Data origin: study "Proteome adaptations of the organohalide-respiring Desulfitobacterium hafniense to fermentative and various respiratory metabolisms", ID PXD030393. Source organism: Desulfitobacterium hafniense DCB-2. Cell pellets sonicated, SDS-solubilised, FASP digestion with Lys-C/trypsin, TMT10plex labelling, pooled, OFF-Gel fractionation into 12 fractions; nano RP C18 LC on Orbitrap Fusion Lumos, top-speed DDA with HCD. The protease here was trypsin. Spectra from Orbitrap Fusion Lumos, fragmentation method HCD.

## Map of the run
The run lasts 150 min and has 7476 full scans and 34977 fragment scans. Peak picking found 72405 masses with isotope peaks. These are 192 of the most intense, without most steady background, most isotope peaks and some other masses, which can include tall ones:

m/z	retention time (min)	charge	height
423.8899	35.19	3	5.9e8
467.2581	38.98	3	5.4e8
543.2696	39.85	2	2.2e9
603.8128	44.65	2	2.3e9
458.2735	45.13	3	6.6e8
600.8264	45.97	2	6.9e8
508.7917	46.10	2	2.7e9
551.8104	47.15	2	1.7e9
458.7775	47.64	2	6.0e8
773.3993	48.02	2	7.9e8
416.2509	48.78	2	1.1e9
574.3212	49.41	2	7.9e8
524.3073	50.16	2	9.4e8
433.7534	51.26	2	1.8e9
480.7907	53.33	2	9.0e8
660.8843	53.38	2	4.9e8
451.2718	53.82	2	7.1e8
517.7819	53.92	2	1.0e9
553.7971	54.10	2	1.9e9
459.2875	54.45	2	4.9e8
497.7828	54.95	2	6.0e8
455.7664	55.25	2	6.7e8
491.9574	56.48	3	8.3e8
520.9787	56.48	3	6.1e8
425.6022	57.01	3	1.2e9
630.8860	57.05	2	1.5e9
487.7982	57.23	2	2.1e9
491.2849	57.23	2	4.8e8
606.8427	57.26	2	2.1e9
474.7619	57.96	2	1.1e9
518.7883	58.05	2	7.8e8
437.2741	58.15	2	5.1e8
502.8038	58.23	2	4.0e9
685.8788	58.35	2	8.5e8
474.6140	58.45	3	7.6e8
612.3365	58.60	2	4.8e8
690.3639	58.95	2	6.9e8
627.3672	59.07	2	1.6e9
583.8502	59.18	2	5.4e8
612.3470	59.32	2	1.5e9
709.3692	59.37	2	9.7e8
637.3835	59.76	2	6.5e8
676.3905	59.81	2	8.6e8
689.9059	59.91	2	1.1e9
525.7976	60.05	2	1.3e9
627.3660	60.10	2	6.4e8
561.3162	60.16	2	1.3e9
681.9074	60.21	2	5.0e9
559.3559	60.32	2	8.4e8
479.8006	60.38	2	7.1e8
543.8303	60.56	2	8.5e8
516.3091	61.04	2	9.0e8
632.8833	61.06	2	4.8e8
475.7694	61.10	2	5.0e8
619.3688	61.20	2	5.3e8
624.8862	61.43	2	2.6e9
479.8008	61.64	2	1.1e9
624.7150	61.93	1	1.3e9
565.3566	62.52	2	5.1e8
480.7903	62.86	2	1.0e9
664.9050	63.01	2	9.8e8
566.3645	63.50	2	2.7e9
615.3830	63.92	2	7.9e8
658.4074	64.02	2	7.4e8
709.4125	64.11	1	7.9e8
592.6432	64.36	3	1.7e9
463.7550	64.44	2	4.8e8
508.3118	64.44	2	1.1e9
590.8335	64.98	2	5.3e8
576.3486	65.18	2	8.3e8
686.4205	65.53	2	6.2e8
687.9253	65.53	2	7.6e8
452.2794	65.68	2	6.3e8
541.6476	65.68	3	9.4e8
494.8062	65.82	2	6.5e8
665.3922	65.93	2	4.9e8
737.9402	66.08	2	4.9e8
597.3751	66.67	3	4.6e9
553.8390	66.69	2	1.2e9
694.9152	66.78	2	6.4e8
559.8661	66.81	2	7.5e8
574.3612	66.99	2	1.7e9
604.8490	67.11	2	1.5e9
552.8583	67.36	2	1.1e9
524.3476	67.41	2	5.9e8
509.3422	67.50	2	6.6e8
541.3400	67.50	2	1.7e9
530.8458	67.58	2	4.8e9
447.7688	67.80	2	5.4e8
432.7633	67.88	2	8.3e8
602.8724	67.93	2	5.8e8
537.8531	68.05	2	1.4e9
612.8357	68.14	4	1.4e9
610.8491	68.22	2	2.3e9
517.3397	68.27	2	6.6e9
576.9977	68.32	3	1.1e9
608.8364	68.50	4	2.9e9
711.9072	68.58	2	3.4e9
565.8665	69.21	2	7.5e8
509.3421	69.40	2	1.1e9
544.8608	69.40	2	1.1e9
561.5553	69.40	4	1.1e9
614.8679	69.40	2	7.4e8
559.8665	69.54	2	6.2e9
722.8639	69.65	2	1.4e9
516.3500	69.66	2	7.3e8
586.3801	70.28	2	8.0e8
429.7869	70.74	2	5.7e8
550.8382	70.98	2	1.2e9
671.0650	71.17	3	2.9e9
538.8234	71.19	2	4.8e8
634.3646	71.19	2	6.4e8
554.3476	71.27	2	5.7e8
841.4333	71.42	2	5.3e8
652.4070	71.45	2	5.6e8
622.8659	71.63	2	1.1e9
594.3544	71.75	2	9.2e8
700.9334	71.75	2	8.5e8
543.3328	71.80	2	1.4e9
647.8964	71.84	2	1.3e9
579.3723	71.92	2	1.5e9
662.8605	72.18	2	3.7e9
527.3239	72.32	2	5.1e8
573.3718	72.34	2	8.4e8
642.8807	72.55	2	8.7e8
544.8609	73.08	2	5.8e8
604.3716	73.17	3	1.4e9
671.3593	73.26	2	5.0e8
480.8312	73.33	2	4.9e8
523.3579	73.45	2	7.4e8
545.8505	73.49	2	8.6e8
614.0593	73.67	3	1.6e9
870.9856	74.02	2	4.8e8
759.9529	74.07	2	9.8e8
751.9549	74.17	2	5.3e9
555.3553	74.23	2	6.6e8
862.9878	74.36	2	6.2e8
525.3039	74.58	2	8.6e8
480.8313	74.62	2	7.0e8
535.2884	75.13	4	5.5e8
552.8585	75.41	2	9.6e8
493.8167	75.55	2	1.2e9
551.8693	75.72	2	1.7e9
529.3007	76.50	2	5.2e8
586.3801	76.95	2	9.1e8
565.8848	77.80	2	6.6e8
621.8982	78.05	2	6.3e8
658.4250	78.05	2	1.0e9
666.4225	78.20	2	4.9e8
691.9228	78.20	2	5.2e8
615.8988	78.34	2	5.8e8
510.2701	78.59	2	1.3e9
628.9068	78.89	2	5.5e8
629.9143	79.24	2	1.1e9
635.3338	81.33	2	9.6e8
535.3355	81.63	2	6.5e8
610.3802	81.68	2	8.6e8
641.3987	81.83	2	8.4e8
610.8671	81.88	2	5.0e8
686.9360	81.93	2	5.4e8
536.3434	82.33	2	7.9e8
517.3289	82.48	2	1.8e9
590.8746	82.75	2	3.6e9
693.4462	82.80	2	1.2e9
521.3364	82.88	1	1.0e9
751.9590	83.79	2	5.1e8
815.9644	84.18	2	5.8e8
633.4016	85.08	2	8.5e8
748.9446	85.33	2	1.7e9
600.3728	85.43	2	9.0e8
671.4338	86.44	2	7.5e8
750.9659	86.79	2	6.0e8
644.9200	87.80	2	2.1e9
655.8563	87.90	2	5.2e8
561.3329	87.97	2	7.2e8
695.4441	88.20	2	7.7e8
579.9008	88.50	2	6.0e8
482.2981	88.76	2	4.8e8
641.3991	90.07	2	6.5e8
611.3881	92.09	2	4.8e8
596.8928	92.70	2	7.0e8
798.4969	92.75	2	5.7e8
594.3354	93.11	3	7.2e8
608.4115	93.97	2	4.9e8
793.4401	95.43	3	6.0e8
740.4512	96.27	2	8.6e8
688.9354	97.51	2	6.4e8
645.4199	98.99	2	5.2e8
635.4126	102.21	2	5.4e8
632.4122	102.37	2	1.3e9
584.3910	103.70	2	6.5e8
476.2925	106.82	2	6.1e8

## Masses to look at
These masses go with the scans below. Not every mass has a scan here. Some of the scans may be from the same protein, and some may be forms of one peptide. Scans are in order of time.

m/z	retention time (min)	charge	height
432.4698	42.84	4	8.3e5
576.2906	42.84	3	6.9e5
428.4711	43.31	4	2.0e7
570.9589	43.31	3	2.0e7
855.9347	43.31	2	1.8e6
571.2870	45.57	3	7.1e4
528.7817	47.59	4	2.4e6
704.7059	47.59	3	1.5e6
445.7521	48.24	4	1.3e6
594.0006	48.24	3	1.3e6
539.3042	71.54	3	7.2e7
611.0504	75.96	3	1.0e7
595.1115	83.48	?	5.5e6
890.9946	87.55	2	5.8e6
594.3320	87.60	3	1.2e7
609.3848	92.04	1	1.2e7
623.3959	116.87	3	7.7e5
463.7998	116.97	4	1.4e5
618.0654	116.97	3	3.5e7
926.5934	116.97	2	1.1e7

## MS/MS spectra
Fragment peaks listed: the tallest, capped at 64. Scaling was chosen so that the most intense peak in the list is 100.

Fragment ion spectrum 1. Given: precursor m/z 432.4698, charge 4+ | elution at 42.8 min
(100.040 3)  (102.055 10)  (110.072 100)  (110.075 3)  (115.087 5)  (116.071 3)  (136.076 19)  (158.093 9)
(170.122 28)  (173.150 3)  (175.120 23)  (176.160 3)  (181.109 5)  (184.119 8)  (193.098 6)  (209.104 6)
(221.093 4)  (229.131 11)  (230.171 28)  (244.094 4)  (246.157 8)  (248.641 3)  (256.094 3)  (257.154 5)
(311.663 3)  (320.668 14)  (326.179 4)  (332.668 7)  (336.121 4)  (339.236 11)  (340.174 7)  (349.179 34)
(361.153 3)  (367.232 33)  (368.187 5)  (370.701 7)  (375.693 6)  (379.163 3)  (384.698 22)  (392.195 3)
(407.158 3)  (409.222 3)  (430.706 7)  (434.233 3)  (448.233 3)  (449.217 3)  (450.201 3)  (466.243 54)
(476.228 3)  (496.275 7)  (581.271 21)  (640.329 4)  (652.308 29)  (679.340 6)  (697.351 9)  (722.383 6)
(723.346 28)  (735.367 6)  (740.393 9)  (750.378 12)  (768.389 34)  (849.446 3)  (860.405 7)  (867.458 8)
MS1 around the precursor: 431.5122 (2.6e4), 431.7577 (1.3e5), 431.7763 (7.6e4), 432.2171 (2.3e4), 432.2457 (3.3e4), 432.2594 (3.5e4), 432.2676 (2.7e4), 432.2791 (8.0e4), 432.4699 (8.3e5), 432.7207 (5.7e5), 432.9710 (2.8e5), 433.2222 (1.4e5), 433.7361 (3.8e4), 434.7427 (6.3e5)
Candidate: no peptide assigned

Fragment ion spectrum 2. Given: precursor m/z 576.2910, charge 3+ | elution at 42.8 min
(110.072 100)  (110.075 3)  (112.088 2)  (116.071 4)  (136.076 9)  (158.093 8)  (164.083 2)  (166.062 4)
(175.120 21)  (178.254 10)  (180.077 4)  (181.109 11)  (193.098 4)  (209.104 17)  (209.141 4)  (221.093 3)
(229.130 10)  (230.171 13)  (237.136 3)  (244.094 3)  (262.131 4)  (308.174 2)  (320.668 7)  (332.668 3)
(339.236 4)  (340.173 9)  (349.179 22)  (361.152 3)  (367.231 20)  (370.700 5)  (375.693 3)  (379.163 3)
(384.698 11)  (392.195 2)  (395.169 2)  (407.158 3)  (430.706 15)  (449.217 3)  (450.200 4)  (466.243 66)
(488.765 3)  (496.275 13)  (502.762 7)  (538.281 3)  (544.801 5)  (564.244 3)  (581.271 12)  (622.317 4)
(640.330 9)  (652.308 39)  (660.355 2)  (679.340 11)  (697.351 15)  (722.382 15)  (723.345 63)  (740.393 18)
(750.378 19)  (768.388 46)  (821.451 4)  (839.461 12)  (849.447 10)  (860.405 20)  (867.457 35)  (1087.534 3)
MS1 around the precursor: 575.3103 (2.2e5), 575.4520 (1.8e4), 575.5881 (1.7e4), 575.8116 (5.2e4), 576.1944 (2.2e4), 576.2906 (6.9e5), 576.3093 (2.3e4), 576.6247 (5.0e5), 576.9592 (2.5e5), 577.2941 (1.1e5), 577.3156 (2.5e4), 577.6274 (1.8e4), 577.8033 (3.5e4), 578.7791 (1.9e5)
Candidate: no peptide assigned

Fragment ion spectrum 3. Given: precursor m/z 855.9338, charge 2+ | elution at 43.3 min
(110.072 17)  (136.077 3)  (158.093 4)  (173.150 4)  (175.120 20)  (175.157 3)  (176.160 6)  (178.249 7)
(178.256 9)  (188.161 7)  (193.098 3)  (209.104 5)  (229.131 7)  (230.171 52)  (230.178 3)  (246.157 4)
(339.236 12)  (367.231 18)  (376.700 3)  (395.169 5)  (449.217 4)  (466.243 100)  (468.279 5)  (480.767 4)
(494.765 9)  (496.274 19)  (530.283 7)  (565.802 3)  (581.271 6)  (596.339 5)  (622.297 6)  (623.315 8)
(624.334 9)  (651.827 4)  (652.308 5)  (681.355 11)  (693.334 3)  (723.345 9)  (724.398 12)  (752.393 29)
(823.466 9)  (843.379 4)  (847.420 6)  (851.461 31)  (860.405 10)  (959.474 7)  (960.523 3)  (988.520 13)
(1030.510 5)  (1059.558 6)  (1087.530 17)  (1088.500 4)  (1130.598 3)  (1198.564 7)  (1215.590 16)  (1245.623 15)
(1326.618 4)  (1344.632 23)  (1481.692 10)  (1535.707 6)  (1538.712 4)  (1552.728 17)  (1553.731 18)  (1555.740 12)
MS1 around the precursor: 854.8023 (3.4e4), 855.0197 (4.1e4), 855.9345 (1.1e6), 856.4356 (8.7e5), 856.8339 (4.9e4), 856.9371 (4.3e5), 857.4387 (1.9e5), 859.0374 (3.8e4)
Candidate: (+229.16)-HEQGAVHAADGYAR [99%]
Protein: Acetolactate synthase (Dhaf_3617, B8FQU7)
What each peak is:
imm(H)	110.072
imm(Y)	136.077
y1-NH3	158.093
y1	175.120
int. HA	209.104
y2-NH3	229.131
intact tag	230.171
y2	246.157
a1	339.236
b1	367.231
int. HAAD	395.169
y4-NH3	449.217
y4	466.243
a2	468.279
b7²⁺	494.765
b2	496.274
b8²⁺	530.283
b9²⁺	565.802
y5	581.271
a3	596.339
b10²⁺	623.315
b3	624.334
b11²⁺	651.827
y6	652.308
b4	681.355
y7	723.345
a5	724.398
b5	752.393
a6	823.466
y8-NH3	843.379
p-NH3²⁺	847.420
b6	851.461
y8	860.405
y9	959.474
a7	960.523
b7	988.520
y10	1030.510
b8	1059.558
y11	1087.530
b9	1130.598
y12-NH3	1198.564
y12	1215.590
b10	1245.623
y13-H2O	1326.618
y13	1344.632

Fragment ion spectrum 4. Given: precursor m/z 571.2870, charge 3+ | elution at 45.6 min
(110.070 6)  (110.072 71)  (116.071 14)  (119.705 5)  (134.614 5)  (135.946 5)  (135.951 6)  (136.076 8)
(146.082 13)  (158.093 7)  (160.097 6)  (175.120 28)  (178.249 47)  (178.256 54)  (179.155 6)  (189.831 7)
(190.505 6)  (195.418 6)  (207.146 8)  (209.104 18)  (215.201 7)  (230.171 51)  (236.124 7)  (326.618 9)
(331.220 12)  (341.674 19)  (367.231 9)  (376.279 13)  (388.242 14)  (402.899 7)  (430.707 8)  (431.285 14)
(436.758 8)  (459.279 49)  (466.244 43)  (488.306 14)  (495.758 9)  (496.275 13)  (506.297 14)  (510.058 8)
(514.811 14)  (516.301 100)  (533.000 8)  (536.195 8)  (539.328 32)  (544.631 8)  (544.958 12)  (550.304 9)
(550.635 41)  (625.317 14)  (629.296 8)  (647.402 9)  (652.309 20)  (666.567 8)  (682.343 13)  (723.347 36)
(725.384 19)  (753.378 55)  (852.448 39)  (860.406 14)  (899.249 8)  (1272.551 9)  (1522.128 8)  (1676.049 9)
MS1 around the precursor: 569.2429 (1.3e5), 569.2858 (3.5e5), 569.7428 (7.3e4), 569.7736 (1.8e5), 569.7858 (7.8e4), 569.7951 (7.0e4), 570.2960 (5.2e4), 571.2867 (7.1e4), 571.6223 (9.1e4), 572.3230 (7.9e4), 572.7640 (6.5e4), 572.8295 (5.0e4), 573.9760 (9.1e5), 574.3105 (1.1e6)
Against scan 3, this peptide measures about 0.99 Da heavier. The peaks in common include that scan's b1, b2, y1, y4, y6, y7 and y8. Shifted by that mass: scan 3's b3 to 625.317, b4 to 682.343, b5 to 753.378, b6 to 852.448.
Candidate: (+229.16)-HEQ(+0.98)GAVHAADGYAR [99%]
Protein: Acetolactate synthase (Dhaf_3617, B8FQU7)
What each peak is:
imm(H)	110.072
imm(Y)	136.076
y1-NH3	158.093
y1	175.120
intact tag	230.171
b4²⁺	341.674
b1	367.231
y8²⁺	430.707
y4	466.244
b2	496.275
b3	625.317
y6	652.309
b4	682.343
y7	723.347
a5	725.384
b5	753.378
b6	852.448
y8	860.406

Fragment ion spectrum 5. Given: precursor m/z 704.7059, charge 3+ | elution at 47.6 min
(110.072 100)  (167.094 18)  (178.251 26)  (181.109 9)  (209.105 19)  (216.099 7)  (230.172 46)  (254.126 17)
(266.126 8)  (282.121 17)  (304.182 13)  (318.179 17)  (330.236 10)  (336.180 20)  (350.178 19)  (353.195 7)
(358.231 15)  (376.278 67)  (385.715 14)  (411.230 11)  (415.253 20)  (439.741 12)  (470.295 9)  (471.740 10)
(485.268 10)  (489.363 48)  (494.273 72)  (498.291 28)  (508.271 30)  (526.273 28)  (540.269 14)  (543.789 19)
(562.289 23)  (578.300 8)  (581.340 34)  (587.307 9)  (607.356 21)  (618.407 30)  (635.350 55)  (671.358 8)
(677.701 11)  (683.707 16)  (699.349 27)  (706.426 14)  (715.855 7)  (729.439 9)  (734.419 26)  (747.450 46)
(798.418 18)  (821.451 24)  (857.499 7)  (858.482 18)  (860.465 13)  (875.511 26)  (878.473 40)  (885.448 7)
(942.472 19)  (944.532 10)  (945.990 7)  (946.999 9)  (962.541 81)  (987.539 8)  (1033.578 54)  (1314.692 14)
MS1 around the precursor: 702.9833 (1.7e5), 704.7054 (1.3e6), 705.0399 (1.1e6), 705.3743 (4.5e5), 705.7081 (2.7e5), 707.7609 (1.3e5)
Candidate: (+229.16)-QGM(+15.99)HVSGHASQEELK(+229.16) [99%]
Protein: Ribonuclease J (rnj, B8FQY7)
What each peak is:
imm(H)	110.072
int. HA-CO	181.109
int. HA	209.105
int. SQ	216.099
intact tag	230.172
int. GHA	266.126
int. SGH	282.121
a1	330.236
b4²⁺	350.178
b1	358.231
y1	376.278
b2	415.253
b7²⁺	471.740
y2	489.363
b3-CH4SO	498.291
b8²⁺	540.269
b3	562.289
y3	618.407
b4-CH4SO	635.350
a4	671.358
b4	699.349
y4-H2O	729.439
b5-CH4SO	734.419
y4	747.450
b5	798.418
b6-CH4SO	821.451
y5-H2O	857.499
y5-NH3	858.482
y5	875.511
b7-CH4SO	878.473
b6	885.448
b7	942.472
y6-H2O	944.532
y6	962.541
y7	1033.578
y10	1314.692

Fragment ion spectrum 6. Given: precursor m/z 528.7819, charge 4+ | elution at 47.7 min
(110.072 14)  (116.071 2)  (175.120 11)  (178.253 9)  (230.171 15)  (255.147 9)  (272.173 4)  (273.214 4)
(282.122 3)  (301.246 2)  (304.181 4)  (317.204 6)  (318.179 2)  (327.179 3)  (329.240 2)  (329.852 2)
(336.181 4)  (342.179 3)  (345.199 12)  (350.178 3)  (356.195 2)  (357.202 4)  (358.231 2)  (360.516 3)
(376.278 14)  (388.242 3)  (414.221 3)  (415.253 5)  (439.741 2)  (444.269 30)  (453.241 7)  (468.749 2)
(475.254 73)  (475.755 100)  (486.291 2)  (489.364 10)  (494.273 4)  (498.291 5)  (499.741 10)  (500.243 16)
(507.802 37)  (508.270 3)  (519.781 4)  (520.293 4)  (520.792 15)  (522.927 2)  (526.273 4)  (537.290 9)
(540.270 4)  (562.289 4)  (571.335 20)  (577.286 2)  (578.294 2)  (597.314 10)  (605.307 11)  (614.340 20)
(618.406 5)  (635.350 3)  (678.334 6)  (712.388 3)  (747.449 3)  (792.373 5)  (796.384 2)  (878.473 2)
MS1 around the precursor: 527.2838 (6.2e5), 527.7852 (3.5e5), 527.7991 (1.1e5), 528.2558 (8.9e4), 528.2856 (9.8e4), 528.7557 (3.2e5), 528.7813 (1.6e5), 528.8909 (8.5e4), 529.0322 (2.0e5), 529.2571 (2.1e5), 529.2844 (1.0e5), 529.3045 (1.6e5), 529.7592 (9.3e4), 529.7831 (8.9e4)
The same neutral mass as scan 5, at another charge and at about the same time. Recurring here: that scan's b2, b3, b4²⁺, b8²⁺, y1, y2, y3 and y4.
Candidate: (+229.16)-QGM(+15.99)HVSGHASQEELK(+229.16) [90%]
Protein: Ribonuclease J (rnj, B8FQY7)
What each peak is:
imm(H)	110.072
intact tag	230.171
b4²⁺	350.178
b1	358.231
b8³⁺	360.516
y1	376.278
b2	415.253
y2	489.364
b3-CH4SO	498.291
b8²⁺	540.270
b3	562.289
y9²⁺	614.340
y3	618.406
b4-CH4SO	635.350
y4	747.449
b7-CH4SO	878.473

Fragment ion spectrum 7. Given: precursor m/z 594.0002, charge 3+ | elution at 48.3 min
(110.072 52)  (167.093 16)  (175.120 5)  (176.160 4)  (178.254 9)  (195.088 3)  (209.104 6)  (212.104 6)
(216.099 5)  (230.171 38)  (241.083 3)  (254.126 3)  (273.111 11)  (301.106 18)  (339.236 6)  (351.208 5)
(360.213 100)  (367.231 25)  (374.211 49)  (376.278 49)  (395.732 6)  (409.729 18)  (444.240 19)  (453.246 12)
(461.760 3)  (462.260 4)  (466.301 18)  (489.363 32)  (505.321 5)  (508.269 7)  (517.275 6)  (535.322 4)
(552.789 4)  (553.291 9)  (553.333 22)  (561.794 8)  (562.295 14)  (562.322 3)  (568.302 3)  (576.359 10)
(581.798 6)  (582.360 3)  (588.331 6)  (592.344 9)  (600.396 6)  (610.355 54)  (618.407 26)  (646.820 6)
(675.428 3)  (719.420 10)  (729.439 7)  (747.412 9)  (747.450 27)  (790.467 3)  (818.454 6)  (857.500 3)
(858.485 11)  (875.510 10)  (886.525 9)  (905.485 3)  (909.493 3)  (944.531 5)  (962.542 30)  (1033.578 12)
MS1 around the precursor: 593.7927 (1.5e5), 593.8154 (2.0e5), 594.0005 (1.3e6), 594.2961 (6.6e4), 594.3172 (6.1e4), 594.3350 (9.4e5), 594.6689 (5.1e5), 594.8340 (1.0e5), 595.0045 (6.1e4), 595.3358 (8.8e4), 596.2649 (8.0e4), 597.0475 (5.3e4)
Compared with scan 5, the neutral mass is about 332.12 Da lighter. Recurring here: scan 5's y1, y2, y3, y4, y5, y6 and y7. Moved by the same mass, divided by the ion's charge: that scan's b4 to 367.231 (b1 here), b5 to 466.301 (b2 here), b6 to 553.333 (b3 here), b7 to 610.355 (b4 here), b8²⁺ to 374.211 (b5²⁺ here).
Candidate: (+229.16)-HVSGHASQEELK(+229.16) [99%]
Protein: Ribonuclease J (rnj, B8FQY7)
What each peak is:
imm(H)	110.072
int. GH-CO	167.093
int. GH	195.088
int. HA	209.104
int. SQ	216.099
intact tag	230.171
a1	339.236
b1	367.231
b5²⁺	374.211
y1	376.278
b6²⁺	409.729
b7-H2O²⁺	444.240
b7²⁺	453.246
b2	466.301
y2	489.363
b8-H2O²⁺	508.269
b8²⁺	517.275
b3-H2O	535.322
b3	553.333
b9²⁺	581.798
a4	582.360
p-NH3³⁺	588.331
b4-H2O	592.344
y3-H2O	600.396
b4	610.355
y3	618.407
a5	719.420
y4-H2O	729.439
b5	747.412
y4	747.450
b6	818.454
y5-H2O	857.500
y5-NH3	858.485
y5	875.510
b7	905.485
y6-H2O	944.531
y6	962.542
y7	1033.578

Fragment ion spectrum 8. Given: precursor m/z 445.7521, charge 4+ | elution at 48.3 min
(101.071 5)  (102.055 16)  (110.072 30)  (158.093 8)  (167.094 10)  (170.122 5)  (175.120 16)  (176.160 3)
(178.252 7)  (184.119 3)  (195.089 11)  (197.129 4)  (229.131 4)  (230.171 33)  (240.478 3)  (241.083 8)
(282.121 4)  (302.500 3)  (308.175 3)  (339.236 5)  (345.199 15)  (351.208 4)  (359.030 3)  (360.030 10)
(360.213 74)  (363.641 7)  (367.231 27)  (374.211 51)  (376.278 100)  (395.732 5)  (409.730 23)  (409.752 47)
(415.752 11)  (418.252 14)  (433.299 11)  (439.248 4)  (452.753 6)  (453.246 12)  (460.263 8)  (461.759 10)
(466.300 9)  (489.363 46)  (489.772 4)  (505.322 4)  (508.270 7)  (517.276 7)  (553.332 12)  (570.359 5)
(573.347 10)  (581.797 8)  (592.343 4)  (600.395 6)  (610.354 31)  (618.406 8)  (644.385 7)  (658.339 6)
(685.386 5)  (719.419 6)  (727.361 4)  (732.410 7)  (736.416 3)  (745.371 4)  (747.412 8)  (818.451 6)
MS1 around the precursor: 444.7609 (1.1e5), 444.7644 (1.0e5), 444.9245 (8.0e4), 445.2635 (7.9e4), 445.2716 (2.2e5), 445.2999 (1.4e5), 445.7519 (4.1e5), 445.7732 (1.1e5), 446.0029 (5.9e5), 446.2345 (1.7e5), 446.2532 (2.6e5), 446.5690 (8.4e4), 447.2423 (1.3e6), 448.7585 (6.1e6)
The same neutral mass as scan 7, in a different charge state and at about the same time. Recurring here: scan 7's b6, b6²⁺, b7²⁺, b8²⁺, b9²⁺, y1, y2 and y3.
Candidate: (+229.16)-HVSGHASQEELK(+229.16) [99%]
Protein: Ribonuclease J (rnj, B8FQY7)
What each peak is:
imm(Q)	101.071
imm(E)	102.055
imm(H)	110.072
int. GH-CO	167.094
b1²⁺	184.119
int. GH	195.089
intact tag	230.171
int. SGH	282.121
b7³⁺	302.500
a1	339.236
b1	367.231
b5²⁺	374.211
y1	376.278
b6²⁺	409.730
b7²⁺	453.246
b2	466.300
y2	489.363
b8-H2O²⁺	508.270
b8²⁺	517.276
b3	553.332
b9²⁺	581.797
b4-H2O	592.343
y3-H2O	600.395
b4	610.354
y3	618.406
a5	719.419
b5	747.412
b6	818.451

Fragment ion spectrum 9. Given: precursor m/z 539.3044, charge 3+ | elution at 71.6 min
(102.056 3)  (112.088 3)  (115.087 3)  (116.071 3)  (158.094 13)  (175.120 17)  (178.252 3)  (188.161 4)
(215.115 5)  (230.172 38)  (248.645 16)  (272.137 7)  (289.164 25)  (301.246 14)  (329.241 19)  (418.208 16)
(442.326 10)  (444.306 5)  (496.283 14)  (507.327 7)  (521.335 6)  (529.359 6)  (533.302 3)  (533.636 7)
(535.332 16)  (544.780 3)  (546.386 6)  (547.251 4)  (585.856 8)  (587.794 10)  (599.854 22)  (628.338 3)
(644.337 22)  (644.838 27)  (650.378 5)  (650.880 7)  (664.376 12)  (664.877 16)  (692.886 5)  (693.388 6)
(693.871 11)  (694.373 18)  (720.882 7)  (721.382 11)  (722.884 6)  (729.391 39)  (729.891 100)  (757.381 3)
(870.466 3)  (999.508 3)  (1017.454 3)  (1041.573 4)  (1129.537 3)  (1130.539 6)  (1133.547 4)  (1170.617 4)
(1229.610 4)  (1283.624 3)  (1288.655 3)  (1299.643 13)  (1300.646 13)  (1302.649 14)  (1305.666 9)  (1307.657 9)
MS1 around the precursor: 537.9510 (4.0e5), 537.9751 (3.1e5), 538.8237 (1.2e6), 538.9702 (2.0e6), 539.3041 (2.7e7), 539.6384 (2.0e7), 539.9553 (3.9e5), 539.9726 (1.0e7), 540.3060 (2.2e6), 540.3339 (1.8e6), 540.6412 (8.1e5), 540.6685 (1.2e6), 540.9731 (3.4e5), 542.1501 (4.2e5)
Candidate: no confident match

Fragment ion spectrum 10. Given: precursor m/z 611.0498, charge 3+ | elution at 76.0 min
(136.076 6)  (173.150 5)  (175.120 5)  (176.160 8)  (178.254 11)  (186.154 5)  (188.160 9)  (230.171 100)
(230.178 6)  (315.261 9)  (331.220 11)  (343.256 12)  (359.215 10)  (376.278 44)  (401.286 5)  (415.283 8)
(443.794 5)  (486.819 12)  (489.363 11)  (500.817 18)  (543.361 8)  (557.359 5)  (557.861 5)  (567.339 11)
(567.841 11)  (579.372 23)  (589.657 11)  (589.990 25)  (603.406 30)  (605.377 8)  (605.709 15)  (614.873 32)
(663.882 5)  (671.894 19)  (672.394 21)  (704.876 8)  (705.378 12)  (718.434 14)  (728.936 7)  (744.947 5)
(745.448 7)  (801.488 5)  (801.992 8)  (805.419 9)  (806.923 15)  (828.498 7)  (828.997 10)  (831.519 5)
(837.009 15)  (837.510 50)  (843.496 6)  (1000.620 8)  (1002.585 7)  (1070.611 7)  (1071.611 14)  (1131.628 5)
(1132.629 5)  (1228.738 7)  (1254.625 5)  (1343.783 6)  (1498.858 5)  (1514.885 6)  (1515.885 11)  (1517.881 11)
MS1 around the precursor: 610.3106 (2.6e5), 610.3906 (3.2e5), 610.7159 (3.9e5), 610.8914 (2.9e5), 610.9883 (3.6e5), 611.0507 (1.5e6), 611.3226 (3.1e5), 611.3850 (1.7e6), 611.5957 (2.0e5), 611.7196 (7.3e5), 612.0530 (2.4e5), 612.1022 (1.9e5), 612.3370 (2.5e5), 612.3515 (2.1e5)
Candidate: (+229.16)-LK(+229.16)EGNLDNIK(+229.16) [99%]
Protein: Ribonuclease J (rnj, B8FQY7)
What each peak is:
intact tag	230.171
a1	315.261
b1	343.256
y1	376.278
b3²⁺	415.283
b4²⁺	443.794
y2	489.363
b5²⁺	500.817
b6²⁺	557.359
b6²⁺ 13C	557.861
y3	603.406
p-NH3³⁺	605.377
p-NH3³⁺ 13C	605.709
b7²⁺	614.873
b8²⁺	671.894
b8²⁺ 13C	672.394
y4	718.434
y9²⁺	744.947
y9²⁺ 13C	745.448
y5	831.519
b5	1000.620
y7	1002.585
y8	1131.628
y8 13C	1132.629
b7	1228.738

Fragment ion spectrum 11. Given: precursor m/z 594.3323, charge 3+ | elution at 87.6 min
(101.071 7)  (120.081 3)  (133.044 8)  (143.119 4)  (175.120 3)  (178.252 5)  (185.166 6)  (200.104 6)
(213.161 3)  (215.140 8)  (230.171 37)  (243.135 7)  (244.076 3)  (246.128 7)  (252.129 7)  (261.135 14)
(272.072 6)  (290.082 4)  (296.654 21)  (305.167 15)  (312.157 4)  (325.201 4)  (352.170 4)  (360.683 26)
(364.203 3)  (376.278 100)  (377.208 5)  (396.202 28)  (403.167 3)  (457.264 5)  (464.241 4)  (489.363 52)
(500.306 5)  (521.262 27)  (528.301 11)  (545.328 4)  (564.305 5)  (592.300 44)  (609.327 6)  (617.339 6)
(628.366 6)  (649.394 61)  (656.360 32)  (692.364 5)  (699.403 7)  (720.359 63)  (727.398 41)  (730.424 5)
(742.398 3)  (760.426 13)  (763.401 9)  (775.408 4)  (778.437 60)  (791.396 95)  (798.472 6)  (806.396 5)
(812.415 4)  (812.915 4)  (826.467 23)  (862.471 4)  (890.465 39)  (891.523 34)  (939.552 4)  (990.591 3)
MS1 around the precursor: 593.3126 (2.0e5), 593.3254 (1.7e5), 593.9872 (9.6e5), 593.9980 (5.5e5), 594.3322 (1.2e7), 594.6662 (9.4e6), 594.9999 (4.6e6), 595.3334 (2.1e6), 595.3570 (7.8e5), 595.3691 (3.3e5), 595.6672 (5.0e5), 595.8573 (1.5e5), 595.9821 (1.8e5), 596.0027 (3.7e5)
Candidate: (+229.16)-M(+15.99)SGAQAVIEC(+57.02)LK(+229.16) [99%]
Protein: Acetolactate synthase (Dhaf_3617, B8FQU7)
What each peak is:
imm(Q)	101.071
imm(C(cam))	133.044
int. VI-CO	185.166
int. AQ	200.104
int. VI	213.161
int. IE-CO	215.140
intact tag	230.171
int. IE	243.135
int. EC(+57.02)-H2O	272.072
int. EC(+57.02)	290.082
y3²⁺	325.201
y1	376.278
b1	377.208
int. IEC(+57.02)	403.167
b3-CH4SO	457.264
b2	464.241
y2	489.363
b3	521.262
b4-CH4SO	528.301
a4	564.305
b4	592.300
y3	649.394
b5-CH4SO	656.360
a5	692.364
b5	720.359
b6-CH4SO	727.398
y4-H2O	760.426
a6	763.401
y4	778.437
b6	791.396
b7-CH4SO	826.467
a7	862.471
b7	890.465
y5	891.523
b8-CH4SO	939.552
y6	990.591

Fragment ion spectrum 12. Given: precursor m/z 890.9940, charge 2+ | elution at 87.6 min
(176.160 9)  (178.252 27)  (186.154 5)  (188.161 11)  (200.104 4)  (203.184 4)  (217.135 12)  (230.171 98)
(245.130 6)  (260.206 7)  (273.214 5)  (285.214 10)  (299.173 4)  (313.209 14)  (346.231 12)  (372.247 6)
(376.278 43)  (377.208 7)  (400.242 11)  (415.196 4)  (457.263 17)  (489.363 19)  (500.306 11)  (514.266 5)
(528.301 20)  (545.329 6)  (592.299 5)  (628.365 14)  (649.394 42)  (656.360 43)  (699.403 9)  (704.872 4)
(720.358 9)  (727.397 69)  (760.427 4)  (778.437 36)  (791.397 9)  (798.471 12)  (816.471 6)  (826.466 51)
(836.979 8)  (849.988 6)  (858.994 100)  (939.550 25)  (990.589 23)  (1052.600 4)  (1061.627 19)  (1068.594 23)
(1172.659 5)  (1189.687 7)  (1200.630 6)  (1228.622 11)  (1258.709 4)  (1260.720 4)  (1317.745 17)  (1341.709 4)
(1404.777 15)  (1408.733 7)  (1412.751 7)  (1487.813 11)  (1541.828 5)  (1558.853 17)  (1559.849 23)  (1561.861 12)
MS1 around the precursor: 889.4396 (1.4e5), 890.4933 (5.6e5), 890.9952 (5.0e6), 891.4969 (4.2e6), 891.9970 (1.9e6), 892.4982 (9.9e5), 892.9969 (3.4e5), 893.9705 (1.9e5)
The same neutral mass as scan 11, in a different charge state and at about the same time. Recurring here: that scan's b4, b5, b6, y1, y2, y3, y4 and y6.
Candidate: (+229.16)-M(+15.99)SGAQAVIEC(+57.02)LK(+229.16) [99%]
Protein: Acetolactate synthase (Dhaf_3617, B8FQU7)
What each peak is:
intact tag	230.171
int. QAV	299.173
y1	376.278
b1	377.208
b2-CH4SO	400.242
b3-CH4SO	457.263
y2	489.363
b4-CH4SO	528.301
b4	592.299
y3	649.394
b5-CH4SO	656.360
b5	720.358
b6-CH4SO	727.397
y4-H2O	760.427
y4	778.437
b6	791.397
b7-CH4SO	826.466
p-CH4SO²⁺	858.994
b8-CH4SO	939.550
y6	990.589
y7	1061.627
b9-CH4SO	1068.594
y8-NH3	1172.659
y8	1189.687
b10-CH4SO	1228.622
y9	1260.720
y10	1317.745
b11-CH4SO	1341.709
y11	1404.777

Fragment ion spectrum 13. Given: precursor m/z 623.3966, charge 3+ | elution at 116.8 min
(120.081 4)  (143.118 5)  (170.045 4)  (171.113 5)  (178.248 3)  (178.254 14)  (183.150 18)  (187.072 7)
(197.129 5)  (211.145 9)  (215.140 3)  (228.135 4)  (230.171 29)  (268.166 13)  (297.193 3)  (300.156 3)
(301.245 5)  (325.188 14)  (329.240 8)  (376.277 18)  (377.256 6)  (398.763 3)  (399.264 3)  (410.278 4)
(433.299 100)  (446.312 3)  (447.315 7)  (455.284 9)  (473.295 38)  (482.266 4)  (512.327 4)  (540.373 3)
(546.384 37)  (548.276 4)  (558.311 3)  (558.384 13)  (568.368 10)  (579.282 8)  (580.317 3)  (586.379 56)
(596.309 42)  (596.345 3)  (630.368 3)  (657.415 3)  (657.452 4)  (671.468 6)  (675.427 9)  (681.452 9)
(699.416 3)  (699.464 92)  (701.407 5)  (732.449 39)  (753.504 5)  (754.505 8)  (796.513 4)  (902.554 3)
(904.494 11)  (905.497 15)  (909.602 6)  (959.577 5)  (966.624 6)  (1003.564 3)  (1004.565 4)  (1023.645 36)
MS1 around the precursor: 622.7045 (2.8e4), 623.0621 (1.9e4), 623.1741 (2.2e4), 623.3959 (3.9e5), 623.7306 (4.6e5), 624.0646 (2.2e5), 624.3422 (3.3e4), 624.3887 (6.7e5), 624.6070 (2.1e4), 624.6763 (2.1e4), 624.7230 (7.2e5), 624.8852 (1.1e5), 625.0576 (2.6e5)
Candidate: no peptide assigned

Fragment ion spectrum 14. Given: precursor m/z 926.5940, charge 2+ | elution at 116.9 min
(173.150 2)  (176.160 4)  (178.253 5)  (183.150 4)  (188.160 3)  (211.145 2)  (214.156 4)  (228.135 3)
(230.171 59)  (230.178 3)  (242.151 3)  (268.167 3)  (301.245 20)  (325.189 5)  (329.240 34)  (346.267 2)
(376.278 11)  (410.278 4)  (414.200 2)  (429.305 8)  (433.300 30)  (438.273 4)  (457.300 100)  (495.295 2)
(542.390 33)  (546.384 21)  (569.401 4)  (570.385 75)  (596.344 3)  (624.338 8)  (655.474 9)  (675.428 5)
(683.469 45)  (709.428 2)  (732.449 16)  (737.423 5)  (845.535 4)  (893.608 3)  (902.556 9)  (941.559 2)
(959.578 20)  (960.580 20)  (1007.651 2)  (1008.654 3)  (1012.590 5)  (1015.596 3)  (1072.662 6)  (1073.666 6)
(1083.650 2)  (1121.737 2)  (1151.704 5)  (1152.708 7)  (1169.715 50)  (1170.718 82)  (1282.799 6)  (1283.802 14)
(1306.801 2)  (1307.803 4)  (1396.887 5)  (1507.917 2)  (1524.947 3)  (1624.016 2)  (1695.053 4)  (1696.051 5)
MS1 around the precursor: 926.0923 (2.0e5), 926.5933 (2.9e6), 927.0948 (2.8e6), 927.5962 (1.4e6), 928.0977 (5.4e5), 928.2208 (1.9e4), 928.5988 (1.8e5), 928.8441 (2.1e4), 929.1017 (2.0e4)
Candidate: (+229.16)-VQIIPLGGLGEIGK(+229.16) [99%]
Protein: Ribonuclease J (rnj, B8FQY7)
What each peak is:
int. IP-CO	183.150
int. IP	211.145
int. QI-CO	214.156
int. LGG	228.135
intact tag	230.171
int. QI	242.151
int. PLG	268.167
a1	301.245
int. PLGG	325.189
b1	329.240
y1	376.278
a2	429.305
y2	433.300
int. PLGGL	438.273
b2	457.300
int. PLGGLG	495.295
a3	542.390
y3	546.384
b3	570.385
a4	655.474
y4	675.428
b4	683.469
y5	732.449
y6	845.535
b6	893.608
y7	902.556
y8-H2O	941.559
y8	959.578
y8 13C	960.580
b8	1007.651
y9	1072.662
y9 13C	1073.666
y10-H2O	1151.704
y10-H2O 13C	1152.708
y10	1169.715
y11	1282.799
b11	1306.801

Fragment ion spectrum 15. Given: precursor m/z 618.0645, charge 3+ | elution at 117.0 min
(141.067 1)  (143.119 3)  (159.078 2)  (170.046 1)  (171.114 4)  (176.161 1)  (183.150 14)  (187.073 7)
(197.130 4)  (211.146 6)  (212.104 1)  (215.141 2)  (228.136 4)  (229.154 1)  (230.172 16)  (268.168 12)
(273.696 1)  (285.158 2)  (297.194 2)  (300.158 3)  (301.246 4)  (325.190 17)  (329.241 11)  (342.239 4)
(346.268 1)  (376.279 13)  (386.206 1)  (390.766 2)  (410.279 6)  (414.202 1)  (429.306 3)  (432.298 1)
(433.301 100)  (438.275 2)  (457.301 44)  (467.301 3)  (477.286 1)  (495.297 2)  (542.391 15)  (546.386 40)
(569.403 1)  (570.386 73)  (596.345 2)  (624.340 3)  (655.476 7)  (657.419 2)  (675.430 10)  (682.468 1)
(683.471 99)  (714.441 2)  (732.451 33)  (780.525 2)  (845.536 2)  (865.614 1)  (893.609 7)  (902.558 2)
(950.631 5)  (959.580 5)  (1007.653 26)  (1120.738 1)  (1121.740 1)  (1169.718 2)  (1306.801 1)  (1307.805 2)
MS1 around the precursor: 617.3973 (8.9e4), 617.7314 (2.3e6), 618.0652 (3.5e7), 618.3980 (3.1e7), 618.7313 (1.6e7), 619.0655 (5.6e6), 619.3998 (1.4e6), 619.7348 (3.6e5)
Same neutral mass as scan 14, at another charge and at about the same time. Shared peaks include scan 14's y2, y3, y4, y5, y6, y7, y8 and y10.
Candidate: (+229.16)-VQIIPLGGLGEIGK(+229.16) [99%]
Protein: Ribonuclease J (rnj, B8FQY7)
What each peak is:
int. LG-CO	143.119
int. GE-CO	159.078
int. LG	171.114
int. IP-CO	183.150
int. GE	187.073
int. IP	211.146
int. LGG	228.136
intact tag	230.172
int. PLG	268.168
y3²⁺	273.696
int. GGLG	285.158
int. LGE	300.158
a1	301.246
int. PLGG	325.190
b1	329.241
y1	376.279
a2	429.306
y2	433.301
int. PLGGL	438.275
b2	457.301
int. PLGGLG	495.297
a3	542.391
y3	546.386
b3	570.386
a4	655.476
y4-H2O	657.419
y4	675.430
b4	683.471
y5-H2O	714.441
y5	732.451
b5	780.525
y6	845.536
a6	865.614
b6	893.609
y7	902.558
b7	950.631
y8	959.580
b8	1007.653
b9	1120.738
b9 13C	1121.740
y10	1169.718
b11	1306.801
b11 13C	1307.805

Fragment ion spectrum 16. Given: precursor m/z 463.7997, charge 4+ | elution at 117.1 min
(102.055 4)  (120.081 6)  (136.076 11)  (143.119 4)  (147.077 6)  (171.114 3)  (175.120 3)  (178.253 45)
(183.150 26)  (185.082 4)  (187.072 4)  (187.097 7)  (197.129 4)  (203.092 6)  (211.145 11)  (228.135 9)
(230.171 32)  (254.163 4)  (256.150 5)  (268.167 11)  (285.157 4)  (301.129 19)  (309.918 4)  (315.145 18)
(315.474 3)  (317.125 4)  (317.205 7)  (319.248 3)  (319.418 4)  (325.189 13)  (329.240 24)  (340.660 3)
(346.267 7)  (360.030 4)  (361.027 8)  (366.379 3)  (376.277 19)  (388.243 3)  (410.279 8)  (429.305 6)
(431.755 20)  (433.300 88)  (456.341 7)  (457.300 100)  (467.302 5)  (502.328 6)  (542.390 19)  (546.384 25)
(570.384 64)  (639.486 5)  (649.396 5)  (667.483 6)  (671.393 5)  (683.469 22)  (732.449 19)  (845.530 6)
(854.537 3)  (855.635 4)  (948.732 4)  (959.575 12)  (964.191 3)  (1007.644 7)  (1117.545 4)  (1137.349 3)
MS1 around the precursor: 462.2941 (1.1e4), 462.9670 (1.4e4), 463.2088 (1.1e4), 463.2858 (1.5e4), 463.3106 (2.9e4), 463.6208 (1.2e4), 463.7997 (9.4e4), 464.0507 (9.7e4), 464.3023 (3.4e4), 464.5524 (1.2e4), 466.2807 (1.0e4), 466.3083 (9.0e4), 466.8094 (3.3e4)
Same neutral mass as scan 15, in a different charge state and at about the same time. Recurring here: that scan's b4, b8, y1, y2, y3, y5, y6 and y8.
Candidate: (+229.16)-VQIIPLGGLGEIGK(+229.16) [99%]
Protein: Ribonuclease J (rnj, B8FQY7)
What each peak is:
imm(E)	102.055
int. LG-CO	143.119
int. LG	171.114
int. IP-CO	183.150
int. GE	187.072
int. IP	211.145
int. LGG	228.135
intact tag	230.171
int. PLG	268.167
int. GGLG	285.157
int. PLGG	325.189
b1	329.240
y1	376.277
a2	429.305
y2	433.300
b2	457.300
a3	542.390
y3	546.384
b3	570.384
b4	683.469
y5	732.449
y6	845.530
y8	959.575
b8	1007.644

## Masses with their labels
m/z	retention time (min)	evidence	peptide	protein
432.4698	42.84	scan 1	unassigned	-
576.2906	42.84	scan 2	unassigned	-
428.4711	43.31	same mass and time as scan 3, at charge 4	(+229.16)-HEQGAVHAADGYAR	Acetolactate synthase (B8FQU7)
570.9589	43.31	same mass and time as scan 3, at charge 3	(+229.16)-HEQGAVHAADGYAR	Acetolactate synthase (B8FQU7)
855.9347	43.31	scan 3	(+229.16)-HEQGAVHAADGYAR	Acetolactate synthase (B8FQU7)
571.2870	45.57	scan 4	(+229.16)-HEQ(+0.98)GAVHAADGYAR	Acetolactate synthase (B8FQU7)
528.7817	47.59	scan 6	(+229.16)-QGM(+15.99)HVSGHASQEELK(+229.16)	rnj
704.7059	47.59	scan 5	(+229.16)-QGM(+15.99)HVSGHASQEELK(+229.16)	rnj
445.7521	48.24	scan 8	(+229.16)-HVSGHASQEELK(+229.16)	rnj
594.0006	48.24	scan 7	(+229.16)-HVSGHASQEELK(+229.16)	rnj
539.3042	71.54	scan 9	unassigned	-
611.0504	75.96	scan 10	(+229.16)-LK(+229.16)EGNLDNIK(+229.16)	rnj
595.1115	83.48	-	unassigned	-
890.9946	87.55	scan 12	(+229.16)-M(+15.99)SGAQAVIEC(+57.02)LK(+229.16)	Acetolactate synthase (B8FQU7)
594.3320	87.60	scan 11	(+229.16)-M(+15.99)SGAQAVIEC(+57.02)LK(+229.16)	Acetolactate synthase (B8FQU7)
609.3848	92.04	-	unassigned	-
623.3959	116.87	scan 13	unassigned	-
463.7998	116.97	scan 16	(+229.16)-VQIIPLGGLGEIGK(+229.16)	rnj
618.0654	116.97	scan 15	(+229.16)-VQIIPLGGLGEIGK(+229.16)	rnj
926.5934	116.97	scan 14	(+229.16)-VQIIPLGGLGEIGK(+229.16)	rnj

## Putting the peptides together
- Scans 3, 4, 11 and 12: 2 peptides of Acetolactate synthase (Dhaf_3617, B8FQU7). These scans cover residues 3-14 and 48-61 of its 563 residues.
- Scans 5, 6, 7, 8, 10, 14, 15 and 16: 4 peptides of Ribonuclease J (rnj, B8FQY7). These scans cover residues 7-20, 106-115 and 359-373 of its 554 residues.